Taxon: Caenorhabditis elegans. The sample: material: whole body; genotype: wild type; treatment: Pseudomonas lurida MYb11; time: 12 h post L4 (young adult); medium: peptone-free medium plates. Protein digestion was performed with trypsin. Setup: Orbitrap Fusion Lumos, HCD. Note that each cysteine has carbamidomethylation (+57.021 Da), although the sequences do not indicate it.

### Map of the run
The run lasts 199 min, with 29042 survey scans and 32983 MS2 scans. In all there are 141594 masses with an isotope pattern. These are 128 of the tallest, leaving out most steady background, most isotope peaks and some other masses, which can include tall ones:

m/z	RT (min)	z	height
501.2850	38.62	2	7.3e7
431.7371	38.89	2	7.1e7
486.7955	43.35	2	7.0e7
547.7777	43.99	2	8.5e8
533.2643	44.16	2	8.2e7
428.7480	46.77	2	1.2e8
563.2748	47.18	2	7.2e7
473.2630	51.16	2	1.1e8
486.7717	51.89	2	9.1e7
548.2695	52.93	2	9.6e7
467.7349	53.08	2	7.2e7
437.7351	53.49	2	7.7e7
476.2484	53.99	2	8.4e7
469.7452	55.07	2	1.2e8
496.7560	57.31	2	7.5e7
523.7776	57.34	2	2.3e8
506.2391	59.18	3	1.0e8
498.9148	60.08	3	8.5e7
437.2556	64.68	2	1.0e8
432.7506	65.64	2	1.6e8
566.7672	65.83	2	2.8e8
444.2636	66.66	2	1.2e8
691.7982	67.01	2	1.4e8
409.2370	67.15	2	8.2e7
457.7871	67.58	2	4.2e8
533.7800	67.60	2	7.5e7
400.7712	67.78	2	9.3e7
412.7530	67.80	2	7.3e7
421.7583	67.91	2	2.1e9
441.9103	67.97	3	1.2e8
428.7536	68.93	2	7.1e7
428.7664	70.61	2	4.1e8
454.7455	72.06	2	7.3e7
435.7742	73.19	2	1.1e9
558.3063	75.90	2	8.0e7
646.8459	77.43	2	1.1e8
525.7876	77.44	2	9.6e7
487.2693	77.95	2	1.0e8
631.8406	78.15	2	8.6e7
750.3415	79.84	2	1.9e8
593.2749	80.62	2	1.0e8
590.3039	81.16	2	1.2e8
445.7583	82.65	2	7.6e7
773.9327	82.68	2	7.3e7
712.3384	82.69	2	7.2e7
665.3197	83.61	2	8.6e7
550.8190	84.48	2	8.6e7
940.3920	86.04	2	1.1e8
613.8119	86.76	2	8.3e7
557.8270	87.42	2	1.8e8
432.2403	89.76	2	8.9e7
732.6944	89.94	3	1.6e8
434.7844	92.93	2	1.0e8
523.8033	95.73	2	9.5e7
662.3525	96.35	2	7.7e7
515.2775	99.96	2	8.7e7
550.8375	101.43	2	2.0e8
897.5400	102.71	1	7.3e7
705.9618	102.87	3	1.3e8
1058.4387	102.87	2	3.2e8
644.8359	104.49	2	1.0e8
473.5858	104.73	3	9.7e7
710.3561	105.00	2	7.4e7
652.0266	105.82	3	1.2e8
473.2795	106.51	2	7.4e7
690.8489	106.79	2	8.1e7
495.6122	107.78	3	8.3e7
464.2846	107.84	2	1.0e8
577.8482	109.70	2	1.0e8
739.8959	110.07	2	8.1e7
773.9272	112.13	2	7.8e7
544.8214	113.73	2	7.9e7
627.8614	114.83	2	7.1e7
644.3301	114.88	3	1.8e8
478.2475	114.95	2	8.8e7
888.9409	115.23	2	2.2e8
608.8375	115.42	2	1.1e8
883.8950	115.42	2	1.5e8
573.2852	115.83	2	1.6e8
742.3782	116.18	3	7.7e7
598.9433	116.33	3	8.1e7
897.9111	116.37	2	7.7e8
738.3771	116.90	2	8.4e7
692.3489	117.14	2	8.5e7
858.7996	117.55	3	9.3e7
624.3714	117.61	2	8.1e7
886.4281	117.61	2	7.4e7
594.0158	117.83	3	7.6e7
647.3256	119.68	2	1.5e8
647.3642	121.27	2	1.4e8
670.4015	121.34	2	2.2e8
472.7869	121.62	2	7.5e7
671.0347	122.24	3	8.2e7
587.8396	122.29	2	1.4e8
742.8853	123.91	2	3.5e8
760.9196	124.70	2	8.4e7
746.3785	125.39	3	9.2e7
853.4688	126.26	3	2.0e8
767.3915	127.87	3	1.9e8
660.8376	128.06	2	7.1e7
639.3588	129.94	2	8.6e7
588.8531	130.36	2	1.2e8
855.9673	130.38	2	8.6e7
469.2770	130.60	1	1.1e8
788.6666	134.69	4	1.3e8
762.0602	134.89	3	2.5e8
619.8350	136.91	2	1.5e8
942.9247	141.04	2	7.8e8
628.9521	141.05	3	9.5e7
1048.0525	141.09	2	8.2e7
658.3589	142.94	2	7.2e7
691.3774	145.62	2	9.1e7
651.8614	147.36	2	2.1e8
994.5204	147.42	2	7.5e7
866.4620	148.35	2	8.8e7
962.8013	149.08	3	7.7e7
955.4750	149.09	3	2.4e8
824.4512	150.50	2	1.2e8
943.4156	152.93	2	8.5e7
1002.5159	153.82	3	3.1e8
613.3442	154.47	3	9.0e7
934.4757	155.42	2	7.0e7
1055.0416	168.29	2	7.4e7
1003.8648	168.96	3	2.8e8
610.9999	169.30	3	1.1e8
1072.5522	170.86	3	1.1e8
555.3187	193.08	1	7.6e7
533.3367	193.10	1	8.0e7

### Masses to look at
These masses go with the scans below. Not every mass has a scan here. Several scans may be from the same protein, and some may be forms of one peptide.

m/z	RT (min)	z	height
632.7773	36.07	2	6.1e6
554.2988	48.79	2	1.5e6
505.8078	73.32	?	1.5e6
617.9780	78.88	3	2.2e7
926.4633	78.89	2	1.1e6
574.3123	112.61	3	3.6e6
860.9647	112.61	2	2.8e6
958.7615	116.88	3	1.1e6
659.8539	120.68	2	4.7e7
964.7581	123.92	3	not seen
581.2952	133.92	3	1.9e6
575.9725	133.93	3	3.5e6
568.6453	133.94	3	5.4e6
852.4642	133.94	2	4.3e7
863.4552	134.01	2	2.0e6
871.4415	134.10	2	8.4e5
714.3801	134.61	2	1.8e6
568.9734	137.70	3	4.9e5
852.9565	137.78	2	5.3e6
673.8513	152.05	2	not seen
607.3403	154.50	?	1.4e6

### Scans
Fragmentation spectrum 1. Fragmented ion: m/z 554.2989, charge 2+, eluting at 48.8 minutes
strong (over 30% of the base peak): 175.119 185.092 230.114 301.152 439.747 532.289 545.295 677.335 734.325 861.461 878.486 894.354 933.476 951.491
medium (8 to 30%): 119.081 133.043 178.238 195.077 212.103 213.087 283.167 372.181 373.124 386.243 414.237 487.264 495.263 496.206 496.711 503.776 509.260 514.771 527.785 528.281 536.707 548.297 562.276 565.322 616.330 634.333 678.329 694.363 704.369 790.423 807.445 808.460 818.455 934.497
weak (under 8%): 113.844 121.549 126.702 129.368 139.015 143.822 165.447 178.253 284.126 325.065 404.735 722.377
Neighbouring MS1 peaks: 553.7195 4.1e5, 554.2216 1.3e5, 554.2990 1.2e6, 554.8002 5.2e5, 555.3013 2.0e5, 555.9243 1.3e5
Peak labels:
- 175.119: y1+
- 212.103: b2-H2O+
- 213.087: b2-NH3+
- 230.114: b2+
- 283.167: y4++
- 284.126: b3-NH3+
- 301.152: b3+
- 386.243: a4+
- 414.237: b4+
- 439.747: y7++
- 495.263: y8-NH3++
- 503.776: y8++
- 545.295: precursor-H2O++
- 548.297: y4-NH3+
- 565.322: y4+
- 677.335: y5-NH3+
- 694.363: y5+
- 790.423: y6-NH3+
- 807.445: y6+
- 861.461: y7-NH3+
- 878.486: y7+
- 933.476: b8+
Peptide call: TQAIESFRR (prob. 99%)
From: Vitellogenin-6 (vit-6, P18948)

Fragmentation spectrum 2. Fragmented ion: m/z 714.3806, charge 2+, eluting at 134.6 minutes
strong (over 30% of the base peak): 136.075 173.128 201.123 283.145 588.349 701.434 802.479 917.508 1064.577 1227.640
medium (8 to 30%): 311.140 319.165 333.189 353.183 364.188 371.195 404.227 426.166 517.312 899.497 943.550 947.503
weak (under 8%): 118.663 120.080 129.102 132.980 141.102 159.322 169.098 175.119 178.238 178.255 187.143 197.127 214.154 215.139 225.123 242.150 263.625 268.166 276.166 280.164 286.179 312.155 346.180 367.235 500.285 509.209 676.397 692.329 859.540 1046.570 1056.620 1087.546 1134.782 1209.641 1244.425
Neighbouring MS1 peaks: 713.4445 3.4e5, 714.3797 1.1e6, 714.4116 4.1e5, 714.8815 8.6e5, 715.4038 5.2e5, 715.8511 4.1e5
Peak labels:
- 120.080: imm(F)
- 136.075: imm(Y)
- 173.128: a2+
- 175.119: y1+
- 187.143: internal TL-CO
- 197.127: internal TL-H2O
- 201.123: b2+
- 215.139: internal TL
- 242.150: internal LAG
- 268.166: internal TLA-H2O
- 276.166: y2+
- 283.145: internal YF-CO
- 286.179: internal TLA
- 311.140: internal YF
- 333.189: y3+
- 346.180: b3-H2O+
- 364.188: b3+
- 404.227: y4+
- 426.166: internal YFN[Deamidated]
- 500.285: y5-NH3+
- 517.312: y5+
- 588.349: y6+
- 701.434: y7+
- 802.479: y8+
- 899.497: y9-H2O+
- 917.508: y9+
- 1046.570: y10-H2O+
- 1064.577: y10+
- 1209.641: y11-H2O+
- 1227.640: y11+
Peptide call: SIYFN[Deamidated]TLALAGTR (prob. 99%)
From: Vitellogenin-6 (vit-6, P18948)

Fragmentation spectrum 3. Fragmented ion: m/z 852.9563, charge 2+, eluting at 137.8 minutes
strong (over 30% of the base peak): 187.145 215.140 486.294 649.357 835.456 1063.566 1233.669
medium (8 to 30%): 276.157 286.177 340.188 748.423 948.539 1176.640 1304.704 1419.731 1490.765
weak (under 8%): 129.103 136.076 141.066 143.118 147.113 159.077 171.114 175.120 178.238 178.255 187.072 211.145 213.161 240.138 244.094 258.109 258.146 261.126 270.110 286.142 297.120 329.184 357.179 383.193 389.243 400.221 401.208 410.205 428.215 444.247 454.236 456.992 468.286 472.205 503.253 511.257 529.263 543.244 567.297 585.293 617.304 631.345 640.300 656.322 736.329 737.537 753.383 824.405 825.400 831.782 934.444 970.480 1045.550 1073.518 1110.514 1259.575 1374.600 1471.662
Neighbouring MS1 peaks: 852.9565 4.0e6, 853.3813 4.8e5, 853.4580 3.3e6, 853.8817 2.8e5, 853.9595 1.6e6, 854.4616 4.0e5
Peak labels:
- 129.103: y1-H2O+
- 136.076: imm(Y)
- 143.118: internal GL-CO
- 147.113: y1+
- 159.077: internal AN[Deamidated]-CO
- 171.114: internal GL
- 187.072: internal AN[Deamidated]
- 187.145: a2+
- 211.145: internal PL
- 215.140: b2+
- 244.094: internal N[Deamidated]AG
- 258.109: internal AN[Deamidated]A
- 258.146: y2-H2O+
- 261.126: internal YP
- 276.157: y2+
- 286.142: internal GLD
- 286.177: b3+
- 340.188: internal PLE
- 357.179: internal N[Deamidated]AGL
- 383.193: b4-H2O+
- 389.243: y3+
- 401.208: b4+
- 454.236: b5-H2O+
- 468.286: y4-H2O+
- 486.294: y4+
- 503.253: internal YPLE
- 511.257: b6-H2O+
- 529.263: b6+
- 631.345: y5-H2O+
- 649.357: y5+
- 748.423: y6+
- 835.456: y7+
- 948.539: y8+
- 1045.550: y9-H2O+
- 1063.566: y9+
- 1176.640: y10+
- 1233.669: y11+
- 1304.704: y12+
- 1419.731: y13+
- 1490.765: y14+
Peptide call: TLAN[Deamidated]AGLDLSVYPLEK (prob. 99%)
From: Vitellogenin-6 (vit-6, P18948)

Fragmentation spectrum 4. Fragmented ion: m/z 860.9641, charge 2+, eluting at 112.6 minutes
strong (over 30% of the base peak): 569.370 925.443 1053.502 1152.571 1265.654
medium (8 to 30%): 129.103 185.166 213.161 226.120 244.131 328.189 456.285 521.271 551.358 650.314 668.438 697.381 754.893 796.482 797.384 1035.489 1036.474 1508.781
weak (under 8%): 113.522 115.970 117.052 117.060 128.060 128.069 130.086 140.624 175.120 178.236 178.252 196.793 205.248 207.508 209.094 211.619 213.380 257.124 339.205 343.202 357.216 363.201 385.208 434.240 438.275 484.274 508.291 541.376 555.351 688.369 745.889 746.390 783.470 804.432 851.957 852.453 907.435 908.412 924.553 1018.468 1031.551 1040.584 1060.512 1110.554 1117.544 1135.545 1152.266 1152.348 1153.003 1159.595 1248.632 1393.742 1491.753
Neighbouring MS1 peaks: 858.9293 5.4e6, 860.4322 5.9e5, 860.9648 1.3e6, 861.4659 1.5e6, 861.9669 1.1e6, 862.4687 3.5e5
Peak labels:
- 175.120: y1+
- 185.166: a2+
- 213.161: b2+
- 244.131: internal DK
- 257.124: internal QQ
- 328.189: b3+
- 343.202: internal VDK
- 357.216: internal DKL
- 363.201: y3+
- 434.240: y4+
- 438.275: b4-H2O+
- 456.285: b4+
- 521.271: y5+
- 541.376: a5+
- 551.358: b5-H2O+
- 569.370: b5+
- 650.314: y6+
- 668.438: b6+
- 688.369: y12-H2O++
- 697.381: y12++
- 745.889: y13-H2O++
- 746.390: y13-H2O++ 13C
- 754.893: y13++
- 797.384: y7+
- 804.432: y14++
- 851.957: precursor-H2O++
- 852.453: precursor-NH3++
- 907.435: y8-H2O+
- 908.412: y8-NH3+
- 924.553: b8+
- 925.443: y8+
- 1035.489: y9-H2O+
- 1036.474: y9-NH3+
- 1053.502: y9+
- 1135.545: y10-NH3+
- 1152.571: y10+
- 1248.632: y11-NH3+
- 1265.654: y11+
- 1393.742: y12+
- 1491.753: y13-NH3+
- 1508.781: y13+
Peptide call: IVDKLVQQFESASTR (prob. 99%)
From: Vitellogenin-6 (vit-6, P18948)

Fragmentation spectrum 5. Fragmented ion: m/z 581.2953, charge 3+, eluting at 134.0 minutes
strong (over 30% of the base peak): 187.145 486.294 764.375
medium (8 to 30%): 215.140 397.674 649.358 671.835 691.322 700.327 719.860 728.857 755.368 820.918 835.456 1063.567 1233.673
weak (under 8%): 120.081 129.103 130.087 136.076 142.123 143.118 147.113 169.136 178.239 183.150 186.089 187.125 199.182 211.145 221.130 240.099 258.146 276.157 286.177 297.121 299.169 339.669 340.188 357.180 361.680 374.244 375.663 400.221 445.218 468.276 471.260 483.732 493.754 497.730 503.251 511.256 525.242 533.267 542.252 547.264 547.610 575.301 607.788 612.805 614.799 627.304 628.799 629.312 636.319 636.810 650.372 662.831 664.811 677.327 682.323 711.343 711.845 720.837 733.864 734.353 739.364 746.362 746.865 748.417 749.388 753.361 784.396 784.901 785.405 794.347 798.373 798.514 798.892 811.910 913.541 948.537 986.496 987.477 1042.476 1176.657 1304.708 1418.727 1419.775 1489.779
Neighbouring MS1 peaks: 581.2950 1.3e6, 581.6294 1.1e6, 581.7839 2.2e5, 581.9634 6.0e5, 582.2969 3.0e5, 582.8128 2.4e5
Peak labels: no assignments
Peptide call: not identified

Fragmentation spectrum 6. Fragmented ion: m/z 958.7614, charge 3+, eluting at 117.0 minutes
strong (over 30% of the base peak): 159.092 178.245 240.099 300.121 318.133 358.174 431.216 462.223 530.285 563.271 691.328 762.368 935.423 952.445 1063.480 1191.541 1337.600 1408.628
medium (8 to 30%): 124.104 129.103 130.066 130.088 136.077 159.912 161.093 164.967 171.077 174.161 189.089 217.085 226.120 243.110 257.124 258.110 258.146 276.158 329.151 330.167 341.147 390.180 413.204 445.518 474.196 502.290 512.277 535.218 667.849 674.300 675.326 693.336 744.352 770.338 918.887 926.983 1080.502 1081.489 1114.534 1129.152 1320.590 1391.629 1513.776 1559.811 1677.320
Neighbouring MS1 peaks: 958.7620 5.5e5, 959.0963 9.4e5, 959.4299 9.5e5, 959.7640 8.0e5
Peak labels:
- 129.103: y1-H2O+
- 130.066: y2-NH3++
- 130.088: y1-NH3+
- 136.077: imm(Y)
- 159.092: imm(W)
- 161.093: a2+
- 171.077: b2-H2O+
- 189.089: b2+
- 217.085: internal SE
- 240.099: internal QE-H2O
- 243.110: internal NQ
- 257.124: internal QQ
- 258.110: internal QE
- 258.146: y2-H2O+
- 276.158: y2+
- 300.121: b3-H2O+
- 318.133: b3+
- 330.167: internal SEL
- 358.174: internal AQTG
- 390.180: internal QW[Trp->Kynurenin]A
- 413.204: b4-H2O+
- 431.216: b4+
- 462.223: y4+
- 502.290: a5+
- 512.277: b5-H2O+
- 530.285: b5+
- 535.218: internal YNQE
- 563.271: y5+
- 674.300: y6-NH3+
- 691.328: y6+
- 744.352: y7-H2O+
- 762.368: y7+
- 935.423: y8-NH3+
- 952.445: y8+
- 1063.480: y9-NH3+
- 1080.502: y9+
- 1191.541: y10-NH3+
- 1320.590: y11-NH3+
- 1337.600: y11+
- 1391.629: y12-NH3+
- 1408.628: y12+
Peptide call: TSELVYNQESEWAEQQW[Trp->Kynurenin]AQTGEEK (prob. 90%)
From: Vitellogenin-6 (vit-6, P18948)

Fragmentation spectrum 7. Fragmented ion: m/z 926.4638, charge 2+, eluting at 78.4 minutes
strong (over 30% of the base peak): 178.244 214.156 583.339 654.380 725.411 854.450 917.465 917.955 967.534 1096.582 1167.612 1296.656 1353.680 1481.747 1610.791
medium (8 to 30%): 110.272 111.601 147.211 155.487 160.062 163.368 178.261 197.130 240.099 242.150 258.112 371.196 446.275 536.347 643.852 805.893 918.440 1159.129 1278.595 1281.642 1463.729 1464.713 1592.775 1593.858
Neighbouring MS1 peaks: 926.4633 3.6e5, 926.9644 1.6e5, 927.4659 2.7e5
Peak labels:
- 214.156: a2+
- 240.099: internal EQ-H2O
- 242.150: b2+
- 258.112: internal EQ
- 371.196: b3+
- 446.275: y4+
- 583.339: y5+
- 654.380: y6+
- 725.411: y7+
- 805.893: y15++
- 854.450: y8+
- 917.465: precursor-H2O++
- 917.955: precursor-NH3++
- 967.534: y9+
- 1096.582: y10+
- 1167.612: y11+
- 1296.656: y12+
- 1353.680: y13+
- 1463.729: y14-H2O+
- 1464.713: y14-NH3+
- 1481.747: y14+
- 1592.775: y15-H2O+
- 1610.791: y15+
Peptide call: QIEQGEAELEAAHTVAR (prob. 98%)
From: Vitellogenin-6 (vit-6, P18948)

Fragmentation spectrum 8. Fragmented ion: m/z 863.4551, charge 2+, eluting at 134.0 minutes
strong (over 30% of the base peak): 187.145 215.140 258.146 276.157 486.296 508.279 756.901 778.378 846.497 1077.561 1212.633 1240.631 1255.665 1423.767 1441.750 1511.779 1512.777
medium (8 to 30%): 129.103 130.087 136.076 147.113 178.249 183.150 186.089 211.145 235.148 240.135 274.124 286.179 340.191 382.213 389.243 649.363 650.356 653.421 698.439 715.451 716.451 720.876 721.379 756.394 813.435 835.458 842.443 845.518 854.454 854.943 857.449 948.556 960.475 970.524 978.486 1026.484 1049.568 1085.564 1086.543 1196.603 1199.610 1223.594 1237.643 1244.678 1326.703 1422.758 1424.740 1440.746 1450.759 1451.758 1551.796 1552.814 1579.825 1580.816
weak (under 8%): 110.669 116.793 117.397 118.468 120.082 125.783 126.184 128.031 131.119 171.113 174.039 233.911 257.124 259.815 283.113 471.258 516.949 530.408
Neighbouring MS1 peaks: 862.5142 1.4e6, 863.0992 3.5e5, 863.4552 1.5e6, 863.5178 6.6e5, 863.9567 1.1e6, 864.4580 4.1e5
Compared with scan 3, this peptide measures about 21.00 Da heavier. Shared peaks include scan 3's b3+, y1+, y2+, y3+, y4+, y5+, y7+ and y8+. Shifted by that mass: scan 3's y13+ to 1440.746, y14+ to 1511.779.
Peak labels:
- 129.103: y1-H2O+
- 130.087: y1-NH3+
- 136.076: imm(Y)
- 147.113: y1+
- 171.113: internal GL
- 183.150: internal PL-CO
- 186.089: internal AN
- 187.145: a2+
- 211.145: internal PL
- 215.140: b2+
- 257.124: internal ANA
- 258.146: y2-H2O+
- 276.157: y2+
- 286.179: b3+
- 340.191: internal PLE
- 382.213: b4-H2O+
- 389.243: y3+
- 471.258: b5+
- 486.296: y4+
- 649.363: y5+
- 720.876: y13++
- 721.379: y13++ 13C
- 756.394: y14++
- 756.901: y14++ 13C
- 778.378: b8+
- 835.458: y7+
- 854.454: precursor-H2O++
- 854.943: precursor-NH3++
- 948.556: y8+
- 960.475: b10-H2O+
- 978.486: b10+
- 1049.568: a11+
- 1077.561: b11+
- 1085.564: y9+
- 1212.633: a12+
- 1223.594: b12-NH3+
- 1237.643: y11-H2O+
- 1240.631: b12+
- 1255.665: y11+
- 1326.703: y12+
- 1422.758: y13-H2O+
- 1423.767: y13-H2O+ 13C
- 1440.746: y13+
- 1441.750: y13+ 13C
- 1450.759: b14+
- 1451.758: b14+ 13C
- 1511.779: y14+
- 1512.777: y14+ 13C
- 1579.825: b15+
- 1580.816: b15+ 13C
Peptide call: TLANAGLDLSVYPLEK and a sodium ion in place of a proton (+21.982 Da), position not fixed by the fragments (prob. 90%)
From: Vitellogenin-6 (vit-6, P18948)

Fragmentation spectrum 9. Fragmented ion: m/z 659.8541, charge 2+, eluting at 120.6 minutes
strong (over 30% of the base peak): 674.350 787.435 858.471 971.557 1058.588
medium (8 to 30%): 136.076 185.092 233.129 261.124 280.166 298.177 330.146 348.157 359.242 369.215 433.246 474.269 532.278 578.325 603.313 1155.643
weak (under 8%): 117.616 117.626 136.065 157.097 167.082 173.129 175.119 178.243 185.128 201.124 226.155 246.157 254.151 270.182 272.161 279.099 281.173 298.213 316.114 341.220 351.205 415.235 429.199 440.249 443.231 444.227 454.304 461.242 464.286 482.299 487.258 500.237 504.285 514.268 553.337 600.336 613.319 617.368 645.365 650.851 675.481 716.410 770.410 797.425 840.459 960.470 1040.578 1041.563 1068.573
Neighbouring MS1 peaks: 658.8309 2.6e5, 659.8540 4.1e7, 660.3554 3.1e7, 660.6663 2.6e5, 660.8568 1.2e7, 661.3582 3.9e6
Peak labels:
- 136.076: imm(Y)
- 157.097: internal PS-CO
- 167.082: internal PS-H2O
- 173.129: internal SL-CO
- 175.119: y1+
- 185.092: internal PS
- 185.128: internal LA
- 201.124: internal SL
- 233.129: a2+
- 246.157: y2+
- 254.151: internal SLA-H2O
- 261.124: b2+
- 272.161: internal SLA
- 280.166: internal PSL-H2O
- 298.177: internal PSL
- 298.213: internal LAI
- 316.114: internal AED
- 330.146: b3-H2O+
- 348.157: b3+
- 359.242: y3+
- 369.215: internal PSLA
- 429.199: internal IAED
- 433.246: a4+
- 443.231: b4-H2O+
- 461.242: b4+
- 474.269: y4+
- 482.299: internal PSLAI
- 504.285: a5+
- 514.268: b5-H2O+
- 532.278: b5+
- 553.337: internal PSLAIA
- 578.325: y11++
- 603.313: y5+
- 617.368: a6+
- 645.365: b6+
- 650.851: precursor-H2O++
- 674.350: y6+
- 770.410: y7-NH3+
- 787.435: y7+
- 840.459: y8-H2O+
- 858.471: y8+
- 960.470: b9+
- 971.557: y9+
- 1040.578: y10-H2O+
- 1041.563: y10-NH3+
- 1058.588: y10+
- 1155.643: y11+
Peptide call: YPSLAIAEDIAR (prob. 99%)
From: Vitellogenin-6 (vit-6, P18948)

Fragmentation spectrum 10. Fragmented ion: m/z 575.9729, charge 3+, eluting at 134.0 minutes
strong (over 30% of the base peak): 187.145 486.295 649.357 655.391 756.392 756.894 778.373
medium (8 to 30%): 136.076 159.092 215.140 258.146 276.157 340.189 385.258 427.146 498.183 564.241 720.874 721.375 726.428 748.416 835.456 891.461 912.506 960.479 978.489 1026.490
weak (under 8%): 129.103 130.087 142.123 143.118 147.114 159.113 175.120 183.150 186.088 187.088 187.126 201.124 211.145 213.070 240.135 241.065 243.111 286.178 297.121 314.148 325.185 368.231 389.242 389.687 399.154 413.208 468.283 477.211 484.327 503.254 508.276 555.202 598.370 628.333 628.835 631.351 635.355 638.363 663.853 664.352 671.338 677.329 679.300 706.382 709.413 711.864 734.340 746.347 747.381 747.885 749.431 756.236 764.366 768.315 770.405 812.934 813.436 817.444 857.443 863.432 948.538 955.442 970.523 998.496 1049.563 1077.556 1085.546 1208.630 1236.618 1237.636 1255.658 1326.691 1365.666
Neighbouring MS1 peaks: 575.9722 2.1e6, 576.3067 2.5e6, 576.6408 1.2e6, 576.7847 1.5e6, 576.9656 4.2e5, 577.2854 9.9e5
The same neutral mass as scan 8, in a different charge state and at about the same time. Shared peaks include that scan's y5+, y7+, y8+, y9+, y11+, y12+, y13++ and y14++.
Peak labels:
- 129.103: y1-H2O+
- 130.087: y1-NH3+
- 136.076: imm(Y)
- 147.114: y1+
- 183.150: internal PL-CO
- 186.088: internal AN
- 187.145: a2+
- 201.124: internal LS
- 211.145: internal PL
- 215.140: b2+
- 243.111: internal NAG
- 258.146: y2-H2O+
- 276.157: y2+
- 286.178: b3+
- 314.148: internal ANAG
- 325.185: y5++
- 340.189: internal PLE
- 389.242: y3+
- 468.283: y4-H2O+
- 486.295: y4+
- 503.254: internal YPLE
- 628.333: y11++
- 628.835: y11++ 13C
- 631.351: y5-H2O+
- 649.357: y5+
- 663.853: y12++
- 664.352: y12++ 13C
- 711.864: y13-H2O++
- 720.874: y13++
- 721.375: y13++ 13C
- 747.381: y14-H2O++
- 747.885: y14-NH3++
- 748.416: y6+
- 756.392: y14++
- 756.894: y14++ 13C
- 778.373: b8+
- 812.934: y15++
- 813.436: y15++ 13C
- 817.444: y7-H2O+
- 835.456: y7+
- 891.461: b9+
- 948.538: y8+
- 960.479: b10-H2O+
- 978.489: b10+
- 1049.563: a11+
- 1077.556: b11+
- 1085.546: y9+
- 1237.636: y11-H2O+
- 1255.658: y11+
- 1326.691: y12+
Peptide call: TLANAGLDLSVYPLEK with a sodium ion in place of a proton (+21.982 Da) (unlocalised) (prob. 90%)
From: Vitellogenin-6 (vit-6, P18948)

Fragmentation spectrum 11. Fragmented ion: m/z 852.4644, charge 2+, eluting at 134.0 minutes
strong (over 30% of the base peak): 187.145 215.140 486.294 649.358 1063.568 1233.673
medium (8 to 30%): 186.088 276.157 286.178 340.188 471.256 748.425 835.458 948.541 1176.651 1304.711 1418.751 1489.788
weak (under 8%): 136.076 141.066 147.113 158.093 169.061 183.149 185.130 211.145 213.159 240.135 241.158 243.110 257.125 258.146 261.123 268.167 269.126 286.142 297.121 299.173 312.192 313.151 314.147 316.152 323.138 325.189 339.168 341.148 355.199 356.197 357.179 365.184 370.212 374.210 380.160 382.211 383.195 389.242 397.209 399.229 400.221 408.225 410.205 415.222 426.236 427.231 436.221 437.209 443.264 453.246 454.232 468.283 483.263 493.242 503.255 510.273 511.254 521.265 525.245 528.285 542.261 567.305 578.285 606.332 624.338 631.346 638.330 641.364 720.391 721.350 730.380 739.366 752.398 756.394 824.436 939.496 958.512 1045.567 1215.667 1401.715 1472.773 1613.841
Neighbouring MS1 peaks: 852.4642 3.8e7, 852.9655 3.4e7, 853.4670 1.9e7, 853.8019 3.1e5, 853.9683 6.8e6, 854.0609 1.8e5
Relative to scan 3, this peptide measures about 0.98 Da lighter. Shared peaks include that scan's y5+, y6+, y7+, y8+, y9+, y10+, y11+ and y12+. Moved by the same mass: that scan's b4+ to 400.221, b6+ to 528.285, y13+ to 1418.751, y14+ to 1489.788.
Peak labels:
- 136.076: imm(Y)
- 147.113: y1+
- 158.093: internal AN-CO
- 183.149: internal PL-CO
- 185.130: internal LA
- 186.088: internal AN
- 187.145: a2+
- 211.145: internal PL
- 215.140: b2+
- 243.110: internal NAG
- 257.125: internal ANA
- 258.146: y2-H2O+
- 261.123: internal YP
- 268.167: b3-H2O+
- 276.157: y2+
- 286.142: internal GLD
- 286.178: b3+
- 299.173: internal LAN
- 314.147: internal ANAG
- 316.152: internal DLS
- 340.188: internal PLE
- 356.197: internal NAGL
- 357.179: internal AGLD
- 370.212: internal LANA
- 374.210: internal YPL
- 382.211: b4-H2O+
- 383.195: b4-NH3+
- 389.242: y3+
- 400.221: b4+
- 415.222: internal DLSV
- 443.264: a5+
- 453.246: b5-H2O+
- 454.232: b5-NH3+
- 468.283: y4-H2O+
- 471.256: b5+
- 486.294: y4+
- 503.255: internal YPLE
- 510.273: b6-H2O+
- 511.254: b6-NH3+
- 528.285: b6+
- 624.338: b7-NH3+
- 631.346: y5-H2O+
- 641.364: b7+
- 649.358: y5+
- 739.366: b8-NH3+
- 748.425: y6+
- 756.394: b8+
- 835.458: y7+
- 948.541: y8+
- 1045.567: y9-H2O+
- 1063.568: y9+
- 1176.651: y10+
- 1215.667: y11-H2O+
- 1233.673: y11+
- 1304.711: y12+
- 1401.715: y13-NH3+
- 1418.751: y13+
- 1472.773: y14-NH3+
- 1489.788: y14+
Peptide call: TLANAGLDLSVYPLEK (prob. 99%)
From: Vitellogenin-6 (vit-6, P18948)

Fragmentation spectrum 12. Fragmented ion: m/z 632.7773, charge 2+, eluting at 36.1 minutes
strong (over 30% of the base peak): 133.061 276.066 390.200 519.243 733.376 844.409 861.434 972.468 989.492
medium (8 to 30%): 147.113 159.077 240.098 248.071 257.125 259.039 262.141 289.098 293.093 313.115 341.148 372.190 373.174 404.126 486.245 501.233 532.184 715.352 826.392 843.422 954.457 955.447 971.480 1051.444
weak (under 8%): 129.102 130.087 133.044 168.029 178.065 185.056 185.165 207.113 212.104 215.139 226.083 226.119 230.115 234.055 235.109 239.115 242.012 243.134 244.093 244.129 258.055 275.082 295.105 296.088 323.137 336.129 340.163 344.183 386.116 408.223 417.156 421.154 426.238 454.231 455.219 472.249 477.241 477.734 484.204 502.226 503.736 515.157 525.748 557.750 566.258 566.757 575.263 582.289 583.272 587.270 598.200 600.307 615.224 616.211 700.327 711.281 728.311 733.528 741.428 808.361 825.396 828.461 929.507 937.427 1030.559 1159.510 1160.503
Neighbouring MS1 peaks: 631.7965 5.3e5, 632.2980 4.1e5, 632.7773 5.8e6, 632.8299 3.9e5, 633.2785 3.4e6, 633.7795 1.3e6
Peak labels:
- 129.102: y1-H2O+
- 130.087: y1-NH3+
- 133.044: imm(C(cam))
- 147.113: y1+
- 212.104: internal QT-H2O
- 215.139: internal TL
- 230.115: internal QT
- 243.134: internal LE
- 244.093: internal QD
- 244.129: y2-H2O+
- 248.071: a2+
- 257.125: internal QQ
- 258.055: b2-H2O+
- 262.141: y2+
- 276.066: b2+
- 289.098: internal CQ
- 344.183: internal TLE
- 372.190: y3-H2O+
- 373.174: y3-NH3+
- 386.116: b3-H2O+
- 390.200: y3+
- 404.126: b3+
- 417.156: internal CQQ
- 486.245: y8-H2O++
- 501.233: y4-H2O+
- 515.157: b4-NH3+
- 519.243: y4+
- 532.184: b4+
- 566.258: y9-H2O++
- 566.757: y9-NH3++
- 575.263: y9++
- 615.224: b5-H2O+
- 616.211: b5-NH3+
- 728.311: b6-H2O+
- 733.376: y6+
- 843.422: y7-H2O+
- 844.409: y7-NH3+
- 861.434: y7+
- 971.480: y8-H2O+
- 972.468: y8-NH3+
- 989.492: y8+
Peptide call: DCQQTLEQDK (prob. 99%)
From: Vitellogenin-6 (vit-6, P18948)

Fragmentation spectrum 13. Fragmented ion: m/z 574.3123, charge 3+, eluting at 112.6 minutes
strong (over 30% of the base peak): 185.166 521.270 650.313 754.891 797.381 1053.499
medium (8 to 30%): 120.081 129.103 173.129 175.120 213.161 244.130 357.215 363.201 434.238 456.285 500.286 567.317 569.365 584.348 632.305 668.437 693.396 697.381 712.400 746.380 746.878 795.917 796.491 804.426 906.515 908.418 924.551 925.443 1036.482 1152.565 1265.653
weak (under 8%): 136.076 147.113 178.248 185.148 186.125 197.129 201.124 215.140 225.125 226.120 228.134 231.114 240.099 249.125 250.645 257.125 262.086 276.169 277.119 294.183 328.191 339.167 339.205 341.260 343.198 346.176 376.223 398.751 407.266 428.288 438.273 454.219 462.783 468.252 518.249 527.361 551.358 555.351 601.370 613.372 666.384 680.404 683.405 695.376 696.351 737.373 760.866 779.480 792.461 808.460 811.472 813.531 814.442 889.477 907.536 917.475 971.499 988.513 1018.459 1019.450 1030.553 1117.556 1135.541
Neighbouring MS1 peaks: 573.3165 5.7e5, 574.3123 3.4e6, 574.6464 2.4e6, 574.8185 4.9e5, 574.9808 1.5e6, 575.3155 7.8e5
The same neutral mass as scan 4, in a different charge state and at about the same time. Shared peaks include that scan's y7+, y8+, y9+, y10+, y11+, y12++, y13++ and y14++.
Peak labels:
- 120.081: imm(F)
- 175.120: y1+
- 185.166: a2+
- 213.161: b2+
- 228.134: internal VQ
- 244.130: internal DK
- 249.125: internal FE-CO
- 257.125: internal QQ
- 276.169: y2+
- 277.119: internal FE
- 328.191: b3+
- 343.198: internal VDK
- 346.176: y3-NH3+
- 357.215: internal DKL
- 363.201: y3+
- 398.751: b7++
- 428.288: a4+
- 434.238: y4+
- 438.273: b4-H2O+
- 454.219: y8-H2O++
- 456.285: b4+
- 462.783: b8++
- 518.249: y9-H2O++
- 521.270: y5+
- 551.358: b5-H2O+
- 569.365: b5+
- 632.305: y6-H2O+
- 650.313: y6+
- 668.437: b6+
- 697.381: y12++
- 746.380: y13-NH3++
- 746.878: y13-NH3++ 13C
- 754.891: y13++
- 795.917: y14-NH3++
- 796.491: b7+
- 797.381: y7+
- 804.426: y14++
- 907.536: b8-NH3+
- 908.418: y8-NH3+
- 924.551: b8+
- 925.443: y8+
- 1036.482: y9-NH3+
- 1053.499: y9+
- 1135.541: y10-NH3+
- 1152.565: y10+
- 1265.653: y11+
Peptide call: IVDKLVQQFESASTR (prob. 99%)
From: Vitellogenin-6 (vit-6, P18948)

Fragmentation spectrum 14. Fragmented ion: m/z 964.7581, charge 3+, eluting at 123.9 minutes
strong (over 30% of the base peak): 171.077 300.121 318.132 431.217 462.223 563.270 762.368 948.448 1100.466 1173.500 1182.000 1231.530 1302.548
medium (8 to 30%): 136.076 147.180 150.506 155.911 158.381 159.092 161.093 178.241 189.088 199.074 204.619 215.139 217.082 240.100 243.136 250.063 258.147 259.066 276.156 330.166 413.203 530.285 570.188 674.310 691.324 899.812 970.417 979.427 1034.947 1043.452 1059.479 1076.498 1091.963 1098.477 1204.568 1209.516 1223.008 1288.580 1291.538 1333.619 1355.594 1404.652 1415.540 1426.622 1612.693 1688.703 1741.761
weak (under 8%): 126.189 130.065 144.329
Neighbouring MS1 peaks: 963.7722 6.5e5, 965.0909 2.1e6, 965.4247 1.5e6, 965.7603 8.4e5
Against scan 6, this peptide measures about 17.99 Da heavier. Shared peaks include scan 6's b3+, b4+, b5+, y2+, y4+, y5+, y6+ and y7+. Shifted by that mass: that scan's y11+ to 1355.594, y12+ to 1426.622.
Peak labels:
- 136.076: imm(Y)
- 159.092: imm(W)
- 161.093: a2+
- 171.077: b2-H2O+
- 189.088: b2+
- 199.074: internal SE-H2O
- 215.139: internal EL-CO
- 217.082: internal SE
- 243.136: internal EL
- 258.147: y2-H2O+
- 276.156: y2+
- 300.121: b3-H2O+
- 318.132: b3+
- 330.166: internal SEL
- 413.203: b4-H2O+
- 431.217: b4+
- 462.223: y4+
- 530.285: b5+
- 563.270: y5+
- 674.310: y6-NH3+
- 691.324: y6+
- 762.368: y7+
- 948.448: y8+
- 970.417: y16-H2O++
- 979.427: y16++
- 1034.947: y17-NH3++
- 1043.452: y17++
- 1059.479: y9-NH3+
- 1076.498: y9+
- 1091.963: y18-NH3++
- 1100.466: y18++
- 1173.500: y19-NH3++
- 1182.000: y19++
- 1204.568: y10+
- 1223.008: y20-NH3++
- 1231.530: y20++
- 1355.594: y11+
- 1426.622: y12+
- 1612.693: y13+
- 1688.703: b14+
- 1741.761: y14+
Peptide call: TSELVYNQESEWAEQQWAQTGEEK + a sodium ion in place of a proton (+21.982 Da) (site open) (prob. 90%)
From: Vitellogenin-6 (vit-6, P18948)

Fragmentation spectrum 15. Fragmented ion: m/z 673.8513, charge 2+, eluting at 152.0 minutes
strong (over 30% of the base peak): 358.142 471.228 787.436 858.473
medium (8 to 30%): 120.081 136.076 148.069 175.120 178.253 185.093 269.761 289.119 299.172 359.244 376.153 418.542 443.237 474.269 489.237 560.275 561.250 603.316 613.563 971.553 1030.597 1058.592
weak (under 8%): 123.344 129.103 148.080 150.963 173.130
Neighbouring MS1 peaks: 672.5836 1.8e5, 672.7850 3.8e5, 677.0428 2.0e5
Compared with scan 9, this peptide measures about 27.99 Da heavier. Recurring here: scan 9's y1+, y3+, y4+, y5+, y7+, y8+, y9+ and y10+. Moved by the same mass: that scan's b2+ to 289.119, b3+ to 376.153, b4+ to 489.237, b5+ to 560.275.
Peak labels:
- 136.076: imm(Y)
- 175.120: y1+
- 185.093: internal PS
- 289.119: b2+
- 358.142: b3-H2O+
- 359.244: y3+
- 376.153: b3+
- 471.228: b4-H2O+
- 474.269: y4+
- 489.237: b4+
- 560.275: b5+
- 603.316: y5+
- 787.436: y7+
- 858.473: y8+
- 971.553: y9+
- 1058.592: y10+
Peptide call: [Formyl]-YPSLAIAEDIAR (prob. 90%)
From: Vitellogenin-6 (vit-6, P18948)

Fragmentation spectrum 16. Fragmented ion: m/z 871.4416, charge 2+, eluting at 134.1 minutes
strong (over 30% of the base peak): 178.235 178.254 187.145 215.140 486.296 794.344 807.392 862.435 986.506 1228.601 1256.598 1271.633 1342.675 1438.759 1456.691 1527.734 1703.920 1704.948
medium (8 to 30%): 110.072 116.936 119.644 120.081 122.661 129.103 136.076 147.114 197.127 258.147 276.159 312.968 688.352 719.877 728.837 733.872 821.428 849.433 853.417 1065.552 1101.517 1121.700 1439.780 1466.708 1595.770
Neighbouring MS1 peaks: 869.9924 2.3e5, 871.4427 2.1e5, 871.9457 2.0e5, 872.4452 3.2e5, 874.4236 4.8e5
Compared with scan 11, this peptide measures about 37.95 Da heavier. The peaks in common include scan 11's b2+, y1+, y2+ and y4+. Shifted by that mass: that scan's b8+ to 794.344, y9+ to 1101.517, y11+ to 1271.633, y12+ to 1342.675, y13+ to 1456.691.
Peak labels:
- 129.103: y1-H2O+
- 136.076: imm(Y)
- 147.114: y1+
- 187.145: a2+
- 197.127: b2-H2O+
- 215.140: b2+
- 258.147: y2-H2O+
- 276.159: y2+
- 486.296: y4+
- 794.344: b8+
- 862.435: precursor-H2O++
- 1101.517: y9+
- 1228.601: a12+
- 1256.598: b12+
- 1271.633: y11+
- 1342.675: y12+
- 1456.691: y13+
- 1466.708: b14+
- 1527.734: y14+
- 1595.770: b15+
Peptide call: TLANAGLDLSVYPLEK + a potassium ion in place of a proton (+37.956 Da) (site open) (prob. 90%)
From: Vitellogenin-6 (vit-6, P18948)

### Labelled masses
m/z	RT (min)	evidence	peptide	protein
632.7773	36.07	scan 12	DCQQTLEQDK	vit-6
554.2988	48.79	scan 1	TQAIESFRR	vit-6
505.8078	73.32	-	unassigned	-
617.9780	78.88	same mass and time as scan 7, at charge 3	QIEQGEAELEAAHTVAR	vit-6
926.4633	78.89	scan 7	QIEQGEAELEAAHTVAR	vit-6
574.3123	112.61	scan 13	IVDKLVQQFESASTR	vit-6
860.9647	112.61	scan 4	IVDKLVQQFESASTR	vit-6
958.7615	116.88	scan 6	TSELVYNQESEWAEQQW[Trp->Kynurenin]AQTGEEK	vit-6
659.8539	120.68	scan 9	YPSLAIAEDIAR	vit-6
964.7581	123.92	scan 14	TSELVYNQESEWAEQQWAQTGEEK plus a sodium ion in place of a proton (+21.982 Da), site not determined	vit-6
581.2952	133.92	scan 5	unassigned	-
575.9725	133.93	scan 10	TLANAGLDLSVYPLEK and a sodium ion in place of a proton (+21.982 Da), position not fixed by the fragments	vit-6
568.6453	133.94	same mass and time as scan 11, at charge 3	TLANAGLDLSVYPLEK	vit-6
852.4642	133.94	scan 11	TLANAGLDLSVYPLEK	vit-6
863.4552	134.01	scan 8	TLANAGLDLSVYPLEK plus a sodium ion in place of a proton (+21.982 Da), site not determined	vit-6
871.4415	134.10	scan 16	TLANAGLDLSVYPLEK with a potassium ion in place of a proton (+37.956 Da); the site is not settled	vit-6
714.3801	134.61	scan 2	SIYFN[Deamidated]TLALAGTR	vit-6
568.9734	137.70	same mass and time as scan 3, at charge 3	TLAN[Deamidated]AGLDLSVYPLEK	vit-6
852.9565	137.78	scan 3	TLAN[Deamidated]AGLDLSVYPLEK	vit-6
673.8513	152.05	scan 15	[Formyl]-YPSLAIAEDIAR	vit-6
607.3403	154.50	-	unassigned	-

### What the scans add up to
- Scans 1, 2, 3, 4, 6, 7, 8, 9, 10, 11, 12, 13, 14, 15 and 16: 8 peptides of Vitellogenin-6 (vit-6, P18948). These scans cover residues 234-243, 311-334, 360-376, 410-422, 455-466, 519-533, 542-557 and 570-578 of its 1651 residues.